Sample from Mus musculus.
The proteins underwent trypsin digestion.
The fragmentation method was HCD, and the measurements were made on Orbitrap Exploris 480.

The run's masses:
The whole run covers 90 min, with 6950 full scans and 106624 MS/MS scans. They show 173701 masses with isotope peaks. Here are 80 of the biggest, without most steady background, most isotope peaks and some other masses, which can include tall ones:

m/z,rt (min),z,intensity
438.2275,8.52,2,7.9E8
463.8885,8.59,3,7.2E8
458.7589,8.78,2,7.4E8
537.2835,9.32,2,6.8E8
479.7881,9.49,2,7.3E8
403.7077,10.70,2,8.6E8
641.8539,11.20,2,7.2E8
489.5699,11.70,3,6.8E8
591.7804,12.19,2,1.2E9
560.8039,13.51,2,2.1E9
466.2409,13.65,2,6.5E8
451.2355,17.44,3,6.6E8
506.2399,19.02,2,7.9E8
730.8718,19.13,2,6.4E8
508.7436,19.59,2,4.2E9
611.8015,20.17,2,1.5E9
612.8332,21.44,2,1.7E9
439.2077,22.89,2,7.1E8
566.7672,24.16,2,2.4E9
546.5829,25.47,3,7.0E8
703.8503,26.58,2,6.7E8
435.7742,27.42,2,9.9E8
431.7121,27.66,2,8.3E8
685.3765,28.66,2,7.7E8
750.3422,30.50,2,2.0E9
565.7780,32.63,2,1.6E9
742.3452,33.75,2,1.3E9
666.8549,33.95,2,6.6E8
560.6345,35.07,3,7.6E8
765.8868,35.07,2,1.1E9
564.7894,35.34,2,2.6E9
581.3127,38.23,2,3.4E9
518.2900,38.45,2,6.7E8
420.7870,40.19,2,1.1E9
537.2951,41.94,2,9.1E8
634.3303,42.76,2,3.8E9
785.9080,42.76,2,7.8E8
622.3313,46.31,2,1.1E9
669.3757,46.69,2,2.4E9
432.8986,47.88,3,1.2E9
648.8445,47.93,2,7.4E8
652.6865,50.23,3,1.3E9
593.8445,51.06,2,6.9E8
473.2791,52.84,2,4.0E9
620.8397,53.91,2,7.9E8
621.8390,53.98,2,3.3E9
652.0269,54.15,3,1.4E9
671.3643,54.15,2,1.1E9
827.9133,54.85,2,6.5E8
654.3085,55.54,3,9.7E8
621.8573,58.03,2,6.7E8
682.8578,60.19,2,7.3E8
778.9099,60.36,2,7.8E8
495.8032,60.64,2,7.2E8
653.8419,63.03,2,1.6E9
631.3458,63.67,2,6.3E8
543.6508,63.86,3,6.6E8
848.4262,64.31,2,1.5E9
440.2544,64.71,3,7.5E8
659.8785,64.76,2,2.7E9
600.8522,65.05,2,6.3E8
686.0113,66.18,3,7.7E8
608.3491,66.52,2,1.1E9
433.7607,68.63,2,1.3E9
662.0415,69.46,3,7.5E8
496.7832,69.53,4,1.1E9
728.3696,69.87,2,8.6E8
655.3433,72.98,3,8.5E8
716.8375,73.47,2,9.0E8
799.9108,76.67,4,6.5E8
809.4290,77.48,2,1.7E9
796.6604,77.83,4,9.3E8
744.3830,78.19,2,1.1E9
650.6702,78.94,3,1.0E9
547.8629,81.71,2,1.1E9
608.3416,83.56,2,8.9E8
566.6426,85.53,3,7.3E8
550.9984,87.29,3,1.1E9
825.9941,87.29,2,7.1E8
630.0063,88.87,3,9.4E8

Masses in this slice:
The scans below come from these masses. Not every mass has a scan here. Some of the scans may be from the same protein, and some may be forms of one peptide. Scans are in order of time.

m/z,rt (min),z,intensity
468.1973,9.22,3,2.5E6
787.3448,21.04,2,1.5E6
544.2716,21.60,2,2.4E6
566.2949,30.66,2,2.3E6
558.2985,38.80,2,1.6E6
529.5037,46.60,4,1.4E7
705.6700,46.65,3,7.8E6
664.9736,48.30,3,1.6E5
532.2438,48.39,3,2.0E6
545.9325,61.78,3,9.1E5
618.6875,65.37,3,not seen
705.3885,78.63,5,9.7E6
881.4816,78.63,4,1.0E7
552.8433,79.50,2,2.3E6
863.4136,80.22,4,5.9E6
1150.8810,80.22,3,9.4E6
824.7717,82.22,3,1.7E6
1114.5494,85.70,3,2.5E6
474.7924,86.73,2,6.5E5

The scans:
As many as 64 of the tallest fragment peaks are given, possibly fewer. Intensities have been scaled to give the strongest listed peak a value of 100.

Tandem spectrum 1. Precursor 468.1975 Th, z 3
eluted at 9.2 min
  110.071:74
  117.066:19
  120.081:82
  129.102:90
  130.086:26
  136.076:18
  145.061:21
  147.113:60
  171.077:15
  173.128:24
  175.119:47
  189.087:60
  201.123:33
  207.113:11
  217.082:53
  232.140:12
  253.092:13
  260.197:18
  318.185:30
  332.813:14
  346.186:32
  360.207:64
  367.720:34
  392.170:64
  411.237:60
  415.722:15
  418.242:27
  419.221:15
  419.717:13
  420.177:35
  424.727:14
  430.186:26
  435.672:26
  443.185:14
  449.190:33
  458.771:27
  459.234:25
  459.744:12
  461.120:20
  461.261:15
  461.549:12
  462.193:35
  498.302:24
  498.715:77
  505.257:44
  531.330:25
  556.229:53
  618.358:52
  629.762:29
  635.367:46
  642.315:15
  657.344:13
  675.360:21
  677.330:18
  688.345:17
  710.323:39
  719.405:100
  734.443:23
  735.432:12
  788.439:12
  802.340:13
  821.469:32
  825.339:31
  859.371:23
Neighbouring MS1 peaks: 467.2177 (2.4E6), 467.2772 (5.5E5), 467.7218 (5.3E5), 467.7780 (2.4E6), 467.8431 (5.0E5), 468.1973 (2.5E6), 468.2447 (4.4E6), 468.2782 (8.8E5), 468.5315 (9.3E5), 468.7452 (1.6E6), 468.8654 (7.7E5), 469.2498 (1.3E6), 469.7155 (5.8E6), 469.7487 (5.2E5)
Ions assigned: 110.071 imm H; 117.066 a2; 120.081 imm F; 145.061 b2; 175.119 y1; 232.140 y2; 392.170 y3; 420.177 y10^3; 430.186 y7^2; 449.190 y11^3; 462.193 parent-H2O^3; 498.715 y8^2; 505.257 y4; 556.229 y9^2; 629.762 y10^2; 642.315 y5; 802.340 y6; 859.371 y7
Candidate: GSFDHGC(+57.02)HIC(+57.02)GR
Chance of being right: 0.99
Close rivals: none close

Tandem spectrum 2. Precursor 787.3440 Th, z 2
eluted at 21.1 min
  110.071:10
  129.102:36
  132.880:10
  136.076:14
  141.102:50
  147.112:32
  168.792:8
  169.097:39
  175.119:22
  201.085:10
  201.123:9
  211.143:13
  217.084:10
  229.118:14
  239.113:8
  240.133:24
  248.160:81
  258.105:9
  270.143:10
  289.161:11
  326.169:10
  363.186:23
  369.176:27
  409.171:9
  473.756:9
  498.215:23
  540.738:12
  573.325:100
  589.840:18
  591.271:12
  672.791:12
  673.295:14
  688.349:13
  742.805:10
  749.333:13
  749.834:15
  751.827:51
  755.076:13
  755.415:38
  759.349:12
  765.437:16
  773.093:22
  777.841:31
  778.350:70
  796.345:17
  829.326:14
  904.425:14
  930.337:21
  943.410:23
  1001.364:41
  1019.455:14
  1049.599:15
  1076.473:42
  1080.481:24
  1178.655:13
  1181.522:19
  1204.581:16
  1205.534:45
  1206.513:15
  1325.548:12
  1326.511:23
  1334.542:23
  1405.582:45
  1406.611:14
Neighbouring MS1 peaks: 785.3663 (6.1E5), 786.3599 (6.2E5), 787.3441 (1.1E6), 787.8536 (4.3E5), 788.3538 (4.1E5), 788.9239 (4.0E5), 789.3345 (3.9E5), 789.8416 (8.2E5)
Ions assigned: 129.102 y1-H2O; 141.102 a2; 147.112 y1; 169.097 b2; 201.085 int AE; 211.143 int PL; 240.133 b3; 248.160 y2; 326.169 int DPL; 363.186 y3; 369.176 b4; 498.215 b5; 573.325 y5; 688.349 y6; 751.827 y14^2; 778.350 parent-H2O^2; 904.425 y8; 1001.364 b10; 1019.455 y9; 1076.473 y10; 1205.534 y11; 1326.511 b13; 1334.542 y12; 1405.582 y13
Candidate: APAEEGDSEDPLDTK
Chance of being right: 0.90
Close rivals: none close
Probable co-eluting peptide: EVYTHFTC(+57.02)ATDTK/2 at m/z 786.86, with 229.118 b2; 796.345 y7; 943.410 y8; 1080.481 y9; 1181.522 y10; 1325.548 b11

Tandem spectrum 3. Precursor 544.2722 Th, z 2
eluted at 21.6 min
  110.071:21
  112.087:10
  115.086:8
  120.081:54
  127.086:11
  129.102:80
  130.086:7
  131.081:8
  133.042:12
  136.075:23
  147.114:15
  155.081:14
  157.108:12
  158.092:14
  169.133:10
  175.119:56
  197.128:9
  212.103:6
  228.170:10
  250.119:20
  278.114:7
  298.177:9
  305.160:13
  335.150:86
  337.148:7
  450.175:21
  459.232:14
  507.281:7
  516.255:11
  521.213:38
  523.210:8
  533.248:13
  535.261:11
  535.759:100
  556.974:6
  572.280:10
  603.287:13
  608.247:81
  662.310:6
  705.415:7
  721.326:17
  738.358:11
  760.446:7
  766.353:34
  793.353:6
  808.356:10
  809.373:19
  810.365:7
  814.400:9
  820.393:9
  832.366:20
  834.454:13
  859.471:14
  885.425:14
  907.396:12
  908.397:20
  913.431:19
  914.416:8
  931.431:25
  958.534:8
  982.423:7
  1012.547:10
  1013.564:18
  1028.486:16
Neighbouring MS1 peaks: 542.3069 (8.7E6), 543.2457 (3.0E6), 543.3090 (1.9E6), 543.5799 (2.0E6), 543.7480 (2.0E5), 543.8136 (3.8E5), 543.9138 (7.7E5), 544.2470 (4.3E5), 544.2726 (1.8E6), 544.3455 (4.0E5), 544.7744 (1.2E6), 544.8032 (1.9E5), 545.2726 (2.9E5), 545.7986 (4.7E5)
Ions assigned: 112.087 imm R-NH3; 120.081 imm F; 136.075 imm Y; 157.108 y1-H2O; 158.092 y1-NH3; 175.119 y1; 250.119 b4-NH3^2; 305.160 y2-NH3; 516.255 b4; 535.261 parent-H2O^2; 535.759 parent-NH3^2; 572.280 y4; 603.287 b5; 738.358 a6; 766.353 b6; 832.366 y6; 885.425 a7; 913.431 b7; 914.416 y7-NH3; 931.431 y7
Candidate: RVMESYFR
Chance of being right: 0.99
Close rivals: none close
Probable co-eluting peptide: VKEFC(+57.02)ENLSADC(+57.02)R/3 at m/z 543.25, with 228.170 b2; 335.150 y2; 450.175 y3; 521.213 y4; 608.247 y5; 721.326 y6; 793.353 b6; 907.396 b7

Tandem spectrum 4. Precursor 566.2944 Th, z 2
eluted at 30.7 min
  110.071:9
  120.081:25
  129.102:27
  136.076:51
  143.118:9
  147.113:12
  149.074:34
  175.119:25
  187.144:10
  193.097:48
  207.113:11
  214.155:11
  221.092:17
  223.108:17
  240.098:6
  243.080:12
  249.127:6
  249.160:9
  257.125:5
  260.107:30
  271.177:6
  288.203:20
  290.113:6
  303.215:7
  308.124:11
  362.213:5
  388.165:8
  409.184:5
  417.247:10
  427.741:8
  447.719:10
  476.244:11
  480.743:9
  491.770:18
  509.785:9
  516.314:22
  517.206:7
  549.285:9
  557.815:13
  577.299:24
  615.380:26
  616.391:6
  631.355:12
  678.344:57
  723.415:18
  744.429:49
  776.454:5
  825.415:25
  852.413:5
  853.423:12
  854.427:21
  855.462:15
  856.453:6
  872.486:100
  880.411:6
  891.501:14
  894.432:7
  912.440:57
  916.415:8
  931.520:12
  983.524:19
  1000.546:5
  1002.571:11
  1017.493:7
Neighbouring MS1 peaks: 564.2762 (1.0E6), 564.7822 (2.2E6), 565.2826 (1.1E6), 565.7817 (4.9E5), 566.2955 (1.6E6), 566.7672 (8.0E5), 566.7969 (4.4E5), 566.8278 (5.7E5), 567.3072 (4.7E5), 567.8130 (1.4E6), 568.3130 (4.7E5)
Ions assigned: 175.119 y1; 243.080 b2-NH3; 260.107 b2; 271.177 y2-NH3; 288.203 y2; 388.165 b3; 417.247 y3; 427.741 y7-H2O^2; 491.770 y8-H2O^2; 516.314 y4; 517.206 b4; 615.380 y5; 744.429 y6; 855.462 y7-NH3; 872.486 y7; 983.524 y8-NH3; 1000.546 y8
Candidate: MQQEVVELR
Chance of being right: 0.99
Close rivals: none close
Probable co-eluting peptide: GYSFTTTAER/2 at m/z 566.77, with 221.092 b2; 308.124 b3; 476.244 y4; 577.299 y5; 678.344 y6; 825.415 y7; 912.440 y8

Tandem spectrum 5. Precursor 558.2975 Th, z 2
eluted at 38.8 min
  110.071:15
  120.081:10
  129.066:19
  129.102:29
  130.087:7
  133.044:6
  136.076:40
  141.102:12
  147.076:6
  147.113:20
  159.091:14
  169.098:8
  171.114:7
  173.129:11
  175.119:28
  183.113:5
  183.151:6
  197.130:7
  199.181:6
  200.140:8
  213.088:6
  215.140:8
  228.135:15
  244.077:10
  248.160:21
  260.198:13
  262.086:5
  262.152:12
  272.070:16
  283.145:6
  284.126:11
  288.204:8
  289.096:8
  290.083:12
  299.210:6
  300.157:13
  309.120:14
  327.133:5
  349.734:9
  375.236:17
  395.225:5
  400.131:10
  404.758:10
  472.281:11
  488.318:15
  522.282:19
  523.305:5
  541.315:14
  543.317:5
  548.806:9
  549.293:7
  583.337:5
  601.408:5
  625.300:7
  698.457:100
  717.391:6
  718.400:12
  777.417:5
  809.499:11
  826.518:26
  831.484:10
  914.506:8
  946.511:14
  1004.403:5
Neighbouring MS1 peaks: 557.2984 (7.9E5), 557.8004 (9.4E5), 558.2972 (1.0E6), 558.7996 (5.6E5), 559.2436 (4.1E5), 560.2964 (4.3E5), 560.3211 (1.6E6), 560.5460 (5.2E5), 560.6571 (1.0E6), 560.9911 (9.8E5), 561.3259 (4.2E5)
Ions assigned: 133.044 imm C(cam); 175.119 y1; 262.086 a2; 262.152 y2; 272.070 b2-H2O; 290.083 b2; 349.734 y6^2; 375.236 y3; 400.131 b3-H2O; 404.758 y7-H2O^2; 488.318 y4; 549.293 parent-H2O^2; 601.408 y5; 698.457 y6; 809.499 y7-NH3; 826.518 y7
Candidate: EC(+57.02)QPLLLSR
Chance of being right: 0.99
Close rivals: none close

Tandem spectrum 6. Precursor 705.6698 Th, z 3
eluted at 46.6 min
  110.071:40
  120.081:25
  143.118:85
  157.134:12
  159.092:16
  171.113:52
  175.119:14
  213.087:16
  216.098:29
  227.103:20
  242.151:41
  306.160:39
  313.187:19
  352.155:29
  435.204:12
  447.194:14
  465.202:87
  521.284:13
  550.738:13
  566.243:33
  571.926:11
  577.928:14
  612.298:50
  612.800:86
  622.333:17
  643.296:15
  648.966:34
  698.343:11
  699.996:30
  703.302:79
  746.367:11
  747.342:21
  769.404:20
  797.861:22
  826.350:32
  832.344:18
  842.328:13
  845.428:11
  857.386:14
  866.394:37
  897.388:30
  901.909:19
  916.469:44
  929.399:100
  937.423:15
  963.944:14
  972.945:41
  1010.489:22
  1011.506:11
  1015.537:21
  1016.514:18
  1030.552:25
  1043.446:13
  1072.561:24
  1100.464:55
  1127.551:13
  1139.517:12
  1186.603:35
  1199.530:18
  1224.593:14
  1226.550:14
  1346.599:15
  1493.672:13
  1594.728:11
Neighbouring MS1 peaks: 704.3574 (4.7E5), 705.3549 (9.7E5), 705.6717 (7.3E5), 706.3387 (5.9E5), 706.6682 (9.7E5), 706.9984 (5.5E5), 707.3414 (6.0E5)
Ions assigned: 110.071 imm H; 120.081 imm F; 143.118 a2; 171.113 b2; 175.119 y1; 227.103 int PE; 242.151 b3; 306.160 y2; 313.187 b4; 352.155 y5^2; 435.204 y3; 465.202 y7^2; 521.284 b6; 550.738 y9^2; 566.243 y4; 622.333 b7; 648.966 y17^3; 698.343 b14-NH3^2; 699.996 parent-NH3^3; 703.302 y5; 747.342 y12^2; 769.404 b8; 797.861 y13^2; 832.344 y6; 857.386 y14-H2O^2; 866.394 y14^2; 901.909 y15^2; 916.469 b9; 929.399 y7; 937.423 y16^2; 963.944 y17-H2O^2; 972.945 y17^2; 1015.537 b10; 1043.446 y8; 1072.561 b11; 1100.464 y9; 1186.603 b12; 1199.530 y10; 1346.599 y11; 1493.672 y12; 1594.728 y13
Candidate: AVAAAHTFFVGNPEHMEMR
Chance of being right: 0.99
Close rivals: none close

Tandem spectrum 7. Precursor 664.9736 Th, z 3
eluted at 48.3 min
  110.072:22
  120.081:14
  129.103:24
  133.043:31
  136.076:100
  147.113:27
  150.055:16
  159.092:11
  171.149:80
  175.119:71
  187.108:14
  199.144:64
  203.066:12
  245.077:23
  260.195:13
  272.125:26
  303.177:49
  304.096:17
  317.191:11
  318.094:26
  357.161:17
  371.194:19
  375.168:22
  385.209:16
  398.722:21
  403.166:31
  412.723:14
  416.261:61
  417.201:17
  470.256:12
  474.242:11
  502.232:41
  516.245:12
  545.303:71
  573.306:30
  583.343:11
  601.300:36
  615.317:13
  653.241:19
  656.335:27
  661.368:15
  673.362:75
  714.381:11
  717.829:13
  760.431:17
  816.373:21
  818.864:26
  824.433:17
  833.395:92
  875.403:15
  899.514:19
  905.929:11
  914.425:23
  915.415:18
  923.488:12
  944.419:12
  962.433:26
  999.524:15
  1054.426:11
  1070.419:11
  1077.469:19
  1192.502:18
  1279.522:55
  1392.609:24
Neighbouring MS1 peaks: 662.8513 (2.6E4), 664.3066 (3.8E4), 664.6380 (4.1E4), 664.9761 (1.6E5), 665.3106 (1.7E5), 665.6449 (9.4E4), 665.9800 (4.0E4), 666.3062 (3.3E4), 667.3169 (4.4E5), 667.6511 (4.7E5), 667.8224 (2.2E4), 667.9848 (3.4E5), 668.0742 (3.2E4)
Ions assigned: 133.043 imm C(cam); 171.149 a2; 175.119 y1; 199.144 b2; 203.066 int SD; 245.077 int DE; 272.125 int DGV; 303.177 y2; 304.096 int MDG; 318.094 int SDD; 371.194 int QEL; 385.209 int DGVI; 403.166 int VMDG; 416.261 y3; 417.201 y6^2; 502.232 b5; 545.303 y4; 573.306 a6; 601.300 b6; 656.335 y5-NH3; 673.362 y5; 714.381 b7; 816.373 y6-NH3; 833.395 y6; 944.419 y7-H2O; 962.433 y7; 1077.469 y8; 1279.522 y10; 1392.609 y11
Candidate: VVMDGVISDDEC(+57.02)QELQR
Chance of being right: 0.99
Close rivals: none close

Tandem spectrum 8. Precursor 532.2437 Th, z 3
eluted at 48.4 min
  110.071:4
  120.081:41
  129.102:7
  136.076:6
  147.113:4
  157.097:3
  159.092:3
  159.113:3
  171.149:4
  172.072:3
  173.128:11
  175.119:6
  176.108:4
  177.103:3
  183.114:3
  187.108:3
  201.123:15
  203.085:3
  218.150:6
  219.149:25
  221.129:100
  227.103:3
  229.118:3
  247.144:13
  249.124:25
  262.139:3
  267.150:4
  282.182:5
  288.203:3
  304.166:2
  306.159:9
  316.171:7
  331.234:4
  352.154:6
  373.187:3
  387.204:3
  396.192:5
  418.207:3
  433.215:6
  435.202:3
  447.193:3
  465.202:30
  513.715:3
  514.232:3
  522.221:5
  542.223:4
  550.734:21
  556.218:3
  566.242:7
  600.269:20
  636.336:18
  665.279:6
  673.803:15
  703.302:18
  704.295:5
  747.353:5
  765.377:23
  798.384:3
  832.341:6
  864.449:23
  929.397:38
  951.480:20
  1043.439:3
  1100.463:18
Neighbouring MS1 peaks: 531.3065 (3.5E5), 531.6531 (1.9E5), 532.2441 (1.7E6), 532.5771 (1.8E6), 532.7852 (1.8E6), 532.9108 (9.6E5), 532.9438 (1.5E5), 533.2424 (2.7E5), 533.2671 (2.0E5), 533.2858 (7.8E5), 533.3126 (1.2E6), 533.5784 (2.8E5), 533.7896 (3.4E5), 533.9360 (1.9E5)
Compared with scan 6, this peptide measures about 520.28 Da lighter. Recurring here: that scan's y5, y5^2, y6, y7, y7^2, y8, y9 and y9^2. Shifted by that mass: that scan's b8 to 249.124 (b2 here), b9 to 396.192 (b3 here).
Ions assigned: 110.071 imm H; 120.081 imm F; 129.102 int VG-CO; 157.097 int VG; 172.072 int GN; 175.119 y1; 219.149 int FV-CO; 221.129 a2; 227.103 int PE; 247.144 int FV; 249.124 b2; 304.166 int FVG; 306.159 y2; 352.154 y5^2; 396.192 b3; 418.207 int FVGN; 435.202 y3; 465.202 y7^2; 513.715 y8-NH3^2; 522.221 y8^2; 542.223 y9-NH3^2; 550.734 y9^2; 566.242 y4; 600.269 y10^2; 673.803 y11^2; 703.302 y5; 832.341 y6; 929.397 y7; 1043.439 y8; 1100.463 y9
Candidate: TFFVGNPEHMEMR
Chance of being right: 0.99
Close rivals: none close

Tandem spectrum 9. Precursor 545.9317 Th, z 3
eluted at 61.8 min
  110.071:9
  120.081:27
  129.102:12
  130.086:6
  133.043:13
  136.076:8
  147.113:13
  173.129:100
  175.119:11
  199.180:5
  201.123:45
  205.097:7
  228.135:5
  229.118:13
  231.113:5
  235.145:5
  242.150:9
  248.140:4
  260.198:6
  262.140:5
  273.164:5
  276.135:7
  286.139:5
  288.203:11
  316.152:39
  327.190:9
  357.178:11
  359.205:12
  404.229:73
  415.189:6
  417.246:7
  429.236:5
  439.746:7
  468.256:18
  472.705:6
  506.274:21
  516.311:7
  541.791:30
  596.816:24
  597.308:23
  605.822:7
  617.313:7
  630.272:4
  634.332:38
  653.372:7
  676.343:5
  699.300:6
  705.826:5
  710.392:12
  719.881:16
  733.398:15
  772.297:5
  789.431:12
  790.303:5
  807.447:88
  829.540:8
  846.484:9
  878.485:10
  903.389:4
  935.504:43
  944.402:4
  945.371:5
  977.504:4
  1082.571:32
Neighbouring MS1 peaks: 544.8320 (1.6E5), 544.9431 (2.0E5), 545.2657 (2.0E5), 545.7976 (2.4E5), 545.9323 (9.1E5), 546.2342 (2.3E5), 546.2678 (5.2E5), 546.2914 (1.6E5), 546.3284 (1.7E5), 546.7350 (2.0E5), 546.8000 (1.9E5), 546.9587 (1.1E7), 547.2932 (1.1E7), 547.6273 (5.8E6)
Ions assigned: 120.081 imm F; 133.043 imm C(cam); 175.119 y1; 359.205 y3; 506.274 y4; 617.313 y5-NH3; 630.272 b6; 634.332 y5; 733.398 y6; 772.297 b7-H2O; 790.303 b7; 846.484 y7; 903.389 b8
Candidate: QEDGSLC(+57.02)LVQFPSR
Chance of being right: 0.99
Close rivals: none close

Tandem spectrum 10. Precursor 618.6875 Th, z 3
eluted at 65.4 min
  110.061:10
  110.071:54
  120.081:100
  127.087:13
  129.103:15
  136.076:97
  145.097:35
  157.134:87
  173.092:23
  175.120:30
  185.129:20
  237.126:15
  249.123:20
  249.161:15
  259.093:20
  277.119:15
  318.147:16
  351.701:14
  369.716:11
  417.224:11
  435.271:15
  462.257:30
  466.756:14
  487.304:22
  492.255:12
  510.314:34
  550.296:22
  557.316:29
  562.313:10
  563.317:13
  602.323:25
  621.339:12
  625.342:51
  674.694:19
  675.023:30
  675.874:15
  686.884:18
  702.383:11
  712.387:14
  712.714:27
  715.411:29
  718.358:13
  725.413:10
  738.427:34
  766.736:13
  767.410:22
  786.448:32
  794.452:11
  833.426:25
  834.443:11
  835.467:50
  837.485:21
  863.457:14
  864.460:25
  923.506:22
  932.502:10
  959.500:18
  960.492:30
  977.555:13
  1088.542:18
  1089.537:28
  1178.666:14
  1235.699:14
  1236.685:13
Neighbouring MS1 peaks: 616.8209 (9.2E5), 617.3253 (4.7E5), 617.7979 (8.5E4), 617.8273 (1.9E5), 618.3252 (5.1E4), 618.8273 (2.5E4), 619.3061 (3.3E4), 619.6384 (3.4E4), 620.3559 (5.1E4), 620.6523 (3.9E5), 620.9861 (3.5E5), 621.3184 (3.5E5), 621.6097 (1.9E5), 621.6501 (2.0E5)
Ions assigned: 110.071 imm H; 157.134 a2; 175.120 y1; 185.129 b2; 369.716 y6^2; 492.255 int PSLHG; 510.314 y4; 557.316 y15^3; 625.342 y5; 686.884 y12^2; 738.427 y6; 835.467 y15^2; 837.485 y7; 1178.666 y10; 1235.699 y11
Candidate: AIPSLHGPLMVLN(+0.98)HVVR
Chance of being right: 0.99
Close rivals: none close

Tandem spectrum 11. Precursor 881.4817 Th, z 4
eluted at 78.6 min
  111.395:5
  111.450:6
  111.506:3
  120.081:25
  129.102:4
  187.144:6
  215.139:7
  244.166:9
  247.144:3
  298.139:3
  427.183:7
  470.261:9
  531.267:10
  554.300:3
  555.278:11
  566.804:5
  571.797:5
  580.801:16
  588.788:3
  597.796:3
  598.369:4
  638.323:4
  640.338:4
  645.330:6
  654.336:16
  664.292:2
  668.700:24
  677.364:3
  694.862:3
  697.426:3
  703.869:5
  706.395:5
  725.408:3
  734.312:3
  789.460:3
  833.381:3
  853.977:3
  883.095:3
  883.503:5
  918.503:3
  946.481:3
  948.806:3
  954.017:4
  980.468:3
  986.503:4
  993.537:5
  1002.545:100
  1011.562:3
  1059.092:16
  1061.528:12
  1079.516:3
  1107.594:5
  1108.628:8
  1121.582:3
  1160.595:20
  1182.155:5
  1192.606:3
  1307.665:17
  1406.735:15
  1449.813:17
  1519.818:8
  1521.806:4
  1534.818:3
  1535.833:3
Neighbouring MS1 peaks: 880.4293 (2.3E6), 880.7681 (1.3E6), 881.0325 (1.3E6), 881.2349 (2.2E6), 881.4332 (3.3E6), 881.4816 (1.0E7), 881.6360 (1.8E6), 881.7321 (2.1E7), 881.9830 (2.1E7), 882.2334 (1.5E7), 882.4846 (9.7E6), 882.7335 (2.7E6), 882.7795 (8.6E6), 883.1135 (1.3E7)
Ions assigned: 120.081 imm F; 129.102 y1-H2O; 187.144 a2; 215.139 b2; 244.166 y2; 247.144 int VF; 298.139 int PAE; 427.183 int PAEE; 470.261 y4; 531.267 b10^2; 555.278 int PAEEK; 571.797 b11-H2O^2; 580.801 b11^2; 645.330 b12-H2O^2; 654.336 b12^2; 668.700 y17^3; 677.364 b6; 694.862 b13-H2O^2; 697.426 y6; 703.869 b13^2; 706.395 y18^3; 725.408 y12^2; 789.460 y13^2; 853.977 y14^2; 883.503 y7; 918.503 y15^2; 954.017 y16^2; 1002.545 y17^2; 1011.562 y8; 1059.092 y18^2; 1061.528 b10; 1108.628 y19^2; 1160.595 b11; 1182.155 y20^2; 1307.665 b12; 1406.735 b13; 1449.813 y12; 1519.818 b14
Candidate: TILPHDPTADVFVIPAEEKPVEIQWVKPEPK
Chance of being right: 0.99
Close rivals: none close

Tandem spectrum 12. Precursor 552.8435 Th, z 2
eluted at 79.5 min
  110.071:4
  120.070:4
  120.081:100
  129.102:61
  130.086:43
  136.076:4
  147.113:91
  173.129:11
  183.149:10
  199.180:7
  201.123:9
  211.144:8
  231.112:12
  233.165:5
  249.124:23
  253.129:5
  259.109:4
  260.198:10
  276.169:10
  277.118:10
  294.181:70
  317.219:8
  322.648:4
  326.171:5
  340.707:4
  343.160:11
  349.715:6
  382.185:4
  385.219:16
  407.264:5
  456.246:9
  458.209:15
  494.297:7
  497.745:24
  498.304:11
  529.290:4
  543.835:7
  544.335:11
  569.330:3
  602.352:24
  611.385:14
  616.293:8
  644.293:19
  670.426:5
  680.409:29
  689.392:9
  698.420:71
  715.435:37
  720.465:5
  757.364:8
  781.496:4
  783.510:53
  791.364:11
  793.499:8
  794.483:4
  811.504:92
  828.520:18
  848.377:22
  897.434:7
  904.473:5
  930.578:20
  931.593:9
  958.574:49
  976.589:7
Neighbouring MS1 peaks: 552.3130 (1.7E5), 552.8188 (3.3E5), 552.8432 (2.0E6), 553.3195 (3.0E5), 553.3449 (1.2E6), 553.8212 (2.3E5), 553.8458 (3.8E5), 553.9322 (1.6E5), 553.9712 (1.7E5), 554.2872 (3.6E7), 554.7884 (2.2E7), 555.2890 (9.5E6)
Ions assigned: 120.081 imm F; 129.102 y1-H2O; 130.086 y1-NH3; 147.113 y1; 173.129 int LS-CO; 201.123 int LS; 276.169 y2-H2O; 294.181 y2; 340.707 b6-H2O^2; 349.715 b6^2; 385.219 b3; 407.264 y3; 494.297 y4; 498.304 b4; 543.835 parent-H2O^2; 611.385 b5; 670.426 a6; 680.409 b6-H2O; 698.420 b6; 720.465 y6; 783.510 a7; 793.499 b7-H2O; 794.483 b7-NH3; 811.504 b7; 930.578 a8; 958.574 b8
Candidate: RLDILSIFK
Chance of being right: 0.99
Close rivals: none close

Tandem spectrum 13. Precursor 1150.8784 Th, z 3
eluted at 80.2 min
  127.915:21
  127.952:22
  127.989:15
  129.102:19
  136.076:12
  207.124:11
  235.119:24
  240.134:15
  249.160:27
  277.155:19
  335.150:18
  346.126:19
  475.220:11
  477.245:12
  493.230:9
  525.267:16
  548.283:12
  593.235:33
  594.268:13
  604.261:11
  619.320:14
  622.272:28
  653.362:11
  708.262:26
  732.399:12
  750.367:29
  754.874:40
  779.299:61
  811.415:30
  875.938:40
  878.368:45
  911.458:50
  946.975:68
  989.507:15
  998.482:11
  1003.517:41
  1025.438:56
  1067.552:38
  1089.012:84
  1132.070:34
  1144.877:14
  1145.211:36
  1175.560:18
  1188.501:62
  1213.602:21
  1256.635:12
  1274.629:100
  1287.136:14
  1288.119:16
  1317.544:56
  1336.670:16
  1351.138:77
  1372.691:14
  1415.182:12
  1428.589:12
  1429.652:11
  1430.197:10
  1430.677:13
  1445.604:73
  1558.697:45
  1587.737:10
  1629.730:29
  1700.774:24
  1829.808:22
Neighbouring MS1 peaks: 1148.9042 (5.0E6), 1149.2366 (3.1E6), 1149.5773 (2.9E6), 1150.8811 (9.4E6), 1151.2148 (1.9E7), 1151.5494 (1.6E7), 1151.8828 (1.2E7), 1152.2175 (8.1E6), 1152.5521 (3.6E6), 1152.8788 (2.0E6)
Ions assigned: 136.076 imm Y; 207.124 int PH-CO; 235.119 int PH; 249.160 a2; 277.155 b2; 335.150 y2; 346.126 y5-NH3^2; 475.220 b4-H2O; 477.245 int PHLE; 493.230 b4; 525.267 int PQEAV; 548.283 int PHLEA; 593.235 y4; 604.261 b5-H2O; 619.320 int PHLEAA; 622.272 b5; 708.262 y5; 750.367 b6; 754.874 b13^2; 779.299 y6; 811.415 b14^2; 875.938 b15^2; 878.368 y7; 911.458 b16^2; 946.975 b17^2; 1003.517 b18^2; 1025.438 y8; 1067.552 b19^2; 1089.012 y18^2; 1132.070 b20^2; 1144.877 parent-H2O^3; 1145.211 parent-NH3^3; 1175.560 b10; 1188.501 y9; 1213.602 b21^2; 1274.629 b11; 1287.136 b22^2; 1317.544 y10; 1336.670 b23^2; 1351.138 y23^2; 1415.182 y24^2; 1428.589 y11-NH3; 1445.604 y11; 1558.697 y12; 1587.737 y27^2; 1629.730 y13; 1700.774 y14; 1829.808 y15
Candidate: LYSEEKPQEAVPHLEAALQEYFVADEEC(+57.02)R
Chance of being right: 0.99
Close rivals: none close

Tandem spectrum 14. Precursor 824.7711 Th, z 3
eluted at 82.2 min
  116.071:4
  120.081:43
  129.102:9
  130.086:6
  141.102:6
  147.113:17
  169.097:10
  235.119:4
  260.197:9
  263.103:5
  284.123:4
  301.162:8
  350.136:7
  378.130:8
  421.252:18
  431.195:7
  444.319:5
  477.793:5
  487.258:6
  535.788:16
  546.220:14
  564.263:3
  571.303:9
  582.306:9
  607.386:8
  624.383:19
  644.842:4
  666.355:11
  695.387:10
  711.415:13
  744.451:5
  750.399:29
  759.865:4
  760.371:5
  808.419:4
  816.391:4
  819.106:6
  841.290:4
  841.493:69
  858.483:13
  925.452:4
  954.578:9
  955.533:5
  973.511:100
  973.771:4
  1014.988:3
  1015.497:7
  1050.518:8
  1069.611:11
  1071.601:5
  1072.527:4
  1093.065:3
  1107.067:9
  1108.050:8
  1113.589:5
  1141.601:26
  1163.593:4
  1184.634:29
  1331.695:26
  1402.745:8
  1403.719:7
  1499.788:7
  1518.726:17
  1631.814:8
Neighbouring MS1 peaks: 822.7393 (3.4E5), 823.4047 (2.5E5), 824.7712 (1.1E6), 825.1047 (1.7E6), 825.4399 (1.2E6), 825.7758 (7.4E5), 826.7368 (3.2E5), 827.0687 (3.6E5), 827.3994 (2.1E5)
Ions assigned: 120.081 imm F; 129.102 y1-H2O; 130.086 y1-NH3; 141.102 int PA-CO; 147.113 y1; 169.097 int PA; 235.119 int PH; 260.197 y2; 263.103 int FD; 284.123 int DPA; 301.162 b3; 350.136 int SFD; 378.130 int FDD; 421.252 y7^2; 431.195 int FDPA; 444.319 y4; 477.793 y8^2; 487.258 b9^2; 535.788 b10^2; 546.220 int PAFDD; 571.303 b11^2; 582.306 int PHYAL; 607.386 y5; 624.383 b6; 644.842 b12^2; 666.355 y11^2; 695.387 int PHYALL; 711.415 b7; 744.451 y6; 750.399 y13^2; 759.865 b14^2; 760.371 b14^2 isotope; 819.106 parent-NH3^3; 841.493 y7; 858.483 b8; 954.578 y8; 973.511 b9; 1014.988 b18^2; 1015.497 b18^2 isotope; 1050.518 b19^2; 1069.611 y9; 1107.067 b20^2; 1141.601 b11; 1163.593 b21^2; 1184.634 y10; 1331.695 y11; 1402.745 y12; 1499.788 y13; 1518.726 b14; 1631.814 b15
Candidate: GSRPLLSFDPAFDDLPHYALLK
Chance of being right: 0.99
Close rivals: none close

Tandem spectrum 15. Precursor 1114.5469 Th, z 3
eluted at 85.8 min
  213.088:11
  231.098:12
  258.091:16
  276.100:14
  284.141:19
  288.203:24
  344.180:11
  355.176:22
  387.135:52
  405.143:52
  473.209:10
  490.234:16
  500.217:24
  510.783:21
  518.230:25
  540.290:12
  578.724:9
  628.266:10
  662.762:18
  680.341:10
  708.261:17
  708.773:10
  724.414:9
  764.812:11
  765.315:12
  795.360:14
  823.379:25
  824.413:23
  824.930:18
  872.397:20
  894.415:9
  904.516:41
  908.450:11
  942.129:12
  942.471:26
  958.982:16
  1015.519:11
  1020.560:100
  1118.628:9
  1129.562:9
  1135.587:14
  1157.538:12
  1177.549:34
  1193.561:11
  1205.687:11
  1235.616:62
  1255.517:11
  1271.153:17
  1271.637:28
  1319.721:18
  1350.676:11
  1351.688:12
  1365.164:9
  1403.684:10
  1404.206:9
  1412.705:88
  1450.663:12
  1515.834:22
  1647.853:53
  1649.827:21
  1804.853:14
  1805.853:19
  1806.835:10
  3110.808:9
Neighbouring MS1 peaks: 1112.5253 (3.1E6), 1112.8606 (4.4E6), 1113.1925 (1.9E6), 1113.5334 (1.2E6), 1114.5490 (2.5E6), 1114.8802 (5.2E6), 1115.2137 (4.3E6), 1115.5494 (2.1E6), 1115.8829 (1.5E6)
Ions assigned: 213.088 int PD; 231.098 int TE; 258.091 b3-H2O; 276.100 b3; 284.141 int PW; 288.203 y2; 344.180 int TEL; 355.176 int PWA; 387.135 b4-H2O; 405.143 b4; 490.234 a5; 500.217 b5-H2O; 510.783 y10^2; 518.230 b5; 540.290 y4; 680.341 int PWAPDL; 724.414 y6; 872.397 b8; 958.982 y19^2; 1015.519 y20^2; 1020.560 y10; 1129.562 y22^2; 1135.587 y11; 1235.616 y24^2; 1350.676 y13; 1351.688 y13 isotope; 1403.684 y27-H2O^2; 1412.705 y27^2; 1647.853 y16
Candidate: CATELPWAPDLDLGPDPSLSQDPGAAALHDLR
Chance of being right: 0.90
Close rivals: none close

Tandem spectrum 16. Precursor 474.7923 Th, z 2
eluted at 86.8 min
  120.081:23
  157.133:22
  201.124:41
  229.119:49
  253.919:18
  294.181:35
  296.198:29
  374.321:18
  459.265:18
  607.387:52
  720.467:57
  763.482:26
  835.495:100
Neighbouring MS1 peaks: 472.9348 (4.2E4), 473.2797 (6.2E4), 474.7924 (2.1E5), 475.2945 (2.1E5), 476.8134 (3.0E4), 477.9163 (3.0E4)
Against scan 12, the neutral mass is about 156.10 Da lighter. The peaks in common include that scan's y2 and y6. Shifted by that mass: that scan's b3 to 229.119 (b2 here).
Ions assigned: 120.081 imm F; 201.124 a2; 229.119 b2; 294.181 y2; 607.387 y5; 720.467 y6; 835.495 y7
Candidate: LDILSIFK
Chance of being right: 0.99
Close rivals: none close

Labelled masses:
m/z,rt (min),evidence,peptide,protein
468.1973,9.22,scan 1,GSFDHGC(+57.02)HIC(+57.02)GR,Znf516
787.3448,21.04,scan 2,APAEEGDSEDPLDTK,Znf516
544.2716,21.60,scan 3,RVMESYFR,P3h1
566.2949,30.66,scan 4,MQQEVVELR,Tpx2
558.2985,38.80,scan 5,EC(+57.02)QPLLLSR,Znf516
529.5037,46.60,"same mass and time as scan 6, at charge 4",AVAAAHTFFVGNPEHMEMR,P3h1
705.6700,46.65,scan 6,AVAAAHTFFVGNPEHMEMR,P3h1
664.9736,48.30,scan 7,VVMDGVISDDEC(+57.02)QELQR,P3h1
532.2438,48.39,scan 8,TFFVGNPEHMEMR,P3h1
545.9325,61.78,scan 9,QEDGSLC(+57.02)LVQFPSR,Srp19
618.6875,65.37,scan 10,AIPSLHGPLMVLN(+0.98)HVVR,Rangap1
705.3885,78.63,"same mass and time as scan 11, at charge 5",TILPHDPTADVFVIPAEEKPVEIQWVKPEPK,Brix1
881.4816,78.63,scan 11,TILPHDPTADVFVIPAEEKPVEIQWVKPEPK,Brix1
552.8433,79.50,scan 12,RLDILSIFK,Znf516
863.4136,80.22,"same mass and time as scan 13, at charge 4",LYSEEKPQEAVPHLEAALQEYFVADEEC(+57.02)R,P3h1
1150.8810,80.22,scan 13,LYSEEKPQEAVPHLEAALQEYFVADEEC(+57.02)R,P3h1
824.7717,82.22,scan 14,GSRPLLSFDPAFDDLPHYALLK,Brix1
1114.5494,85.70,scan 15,CATELPWAPDLDLGPDPSLSQDPGAAALHDLR,P3h1
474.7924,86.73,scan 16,LDILSIFK,Znf516

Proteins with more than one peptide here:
- Scans 1, 2, 5, 12 and 16: 5 peptides of Zinc finger protein 516 (Znf516, Q7TSH3). These scans cover residues 260-271, 355-369, 819-827 and 1043-1051 of its 1157 residues.
- Scans 3, 6, 7, 8, 13 and 15: 6 peptides of Prolyl 3-hydroxylase 1 (P3h1, Q3V1T4). These scans cover residues 80-111, 165-183, 218-246, 475-491 and 550-557 of its 739 residues.
- Scans 11 and 14: 2 peptides of Ribosome biogenesis protein BRX1 homolog (Brix1, Q9DCA5). These scans cover residues 161-182 and 296-326 of its 353 residues.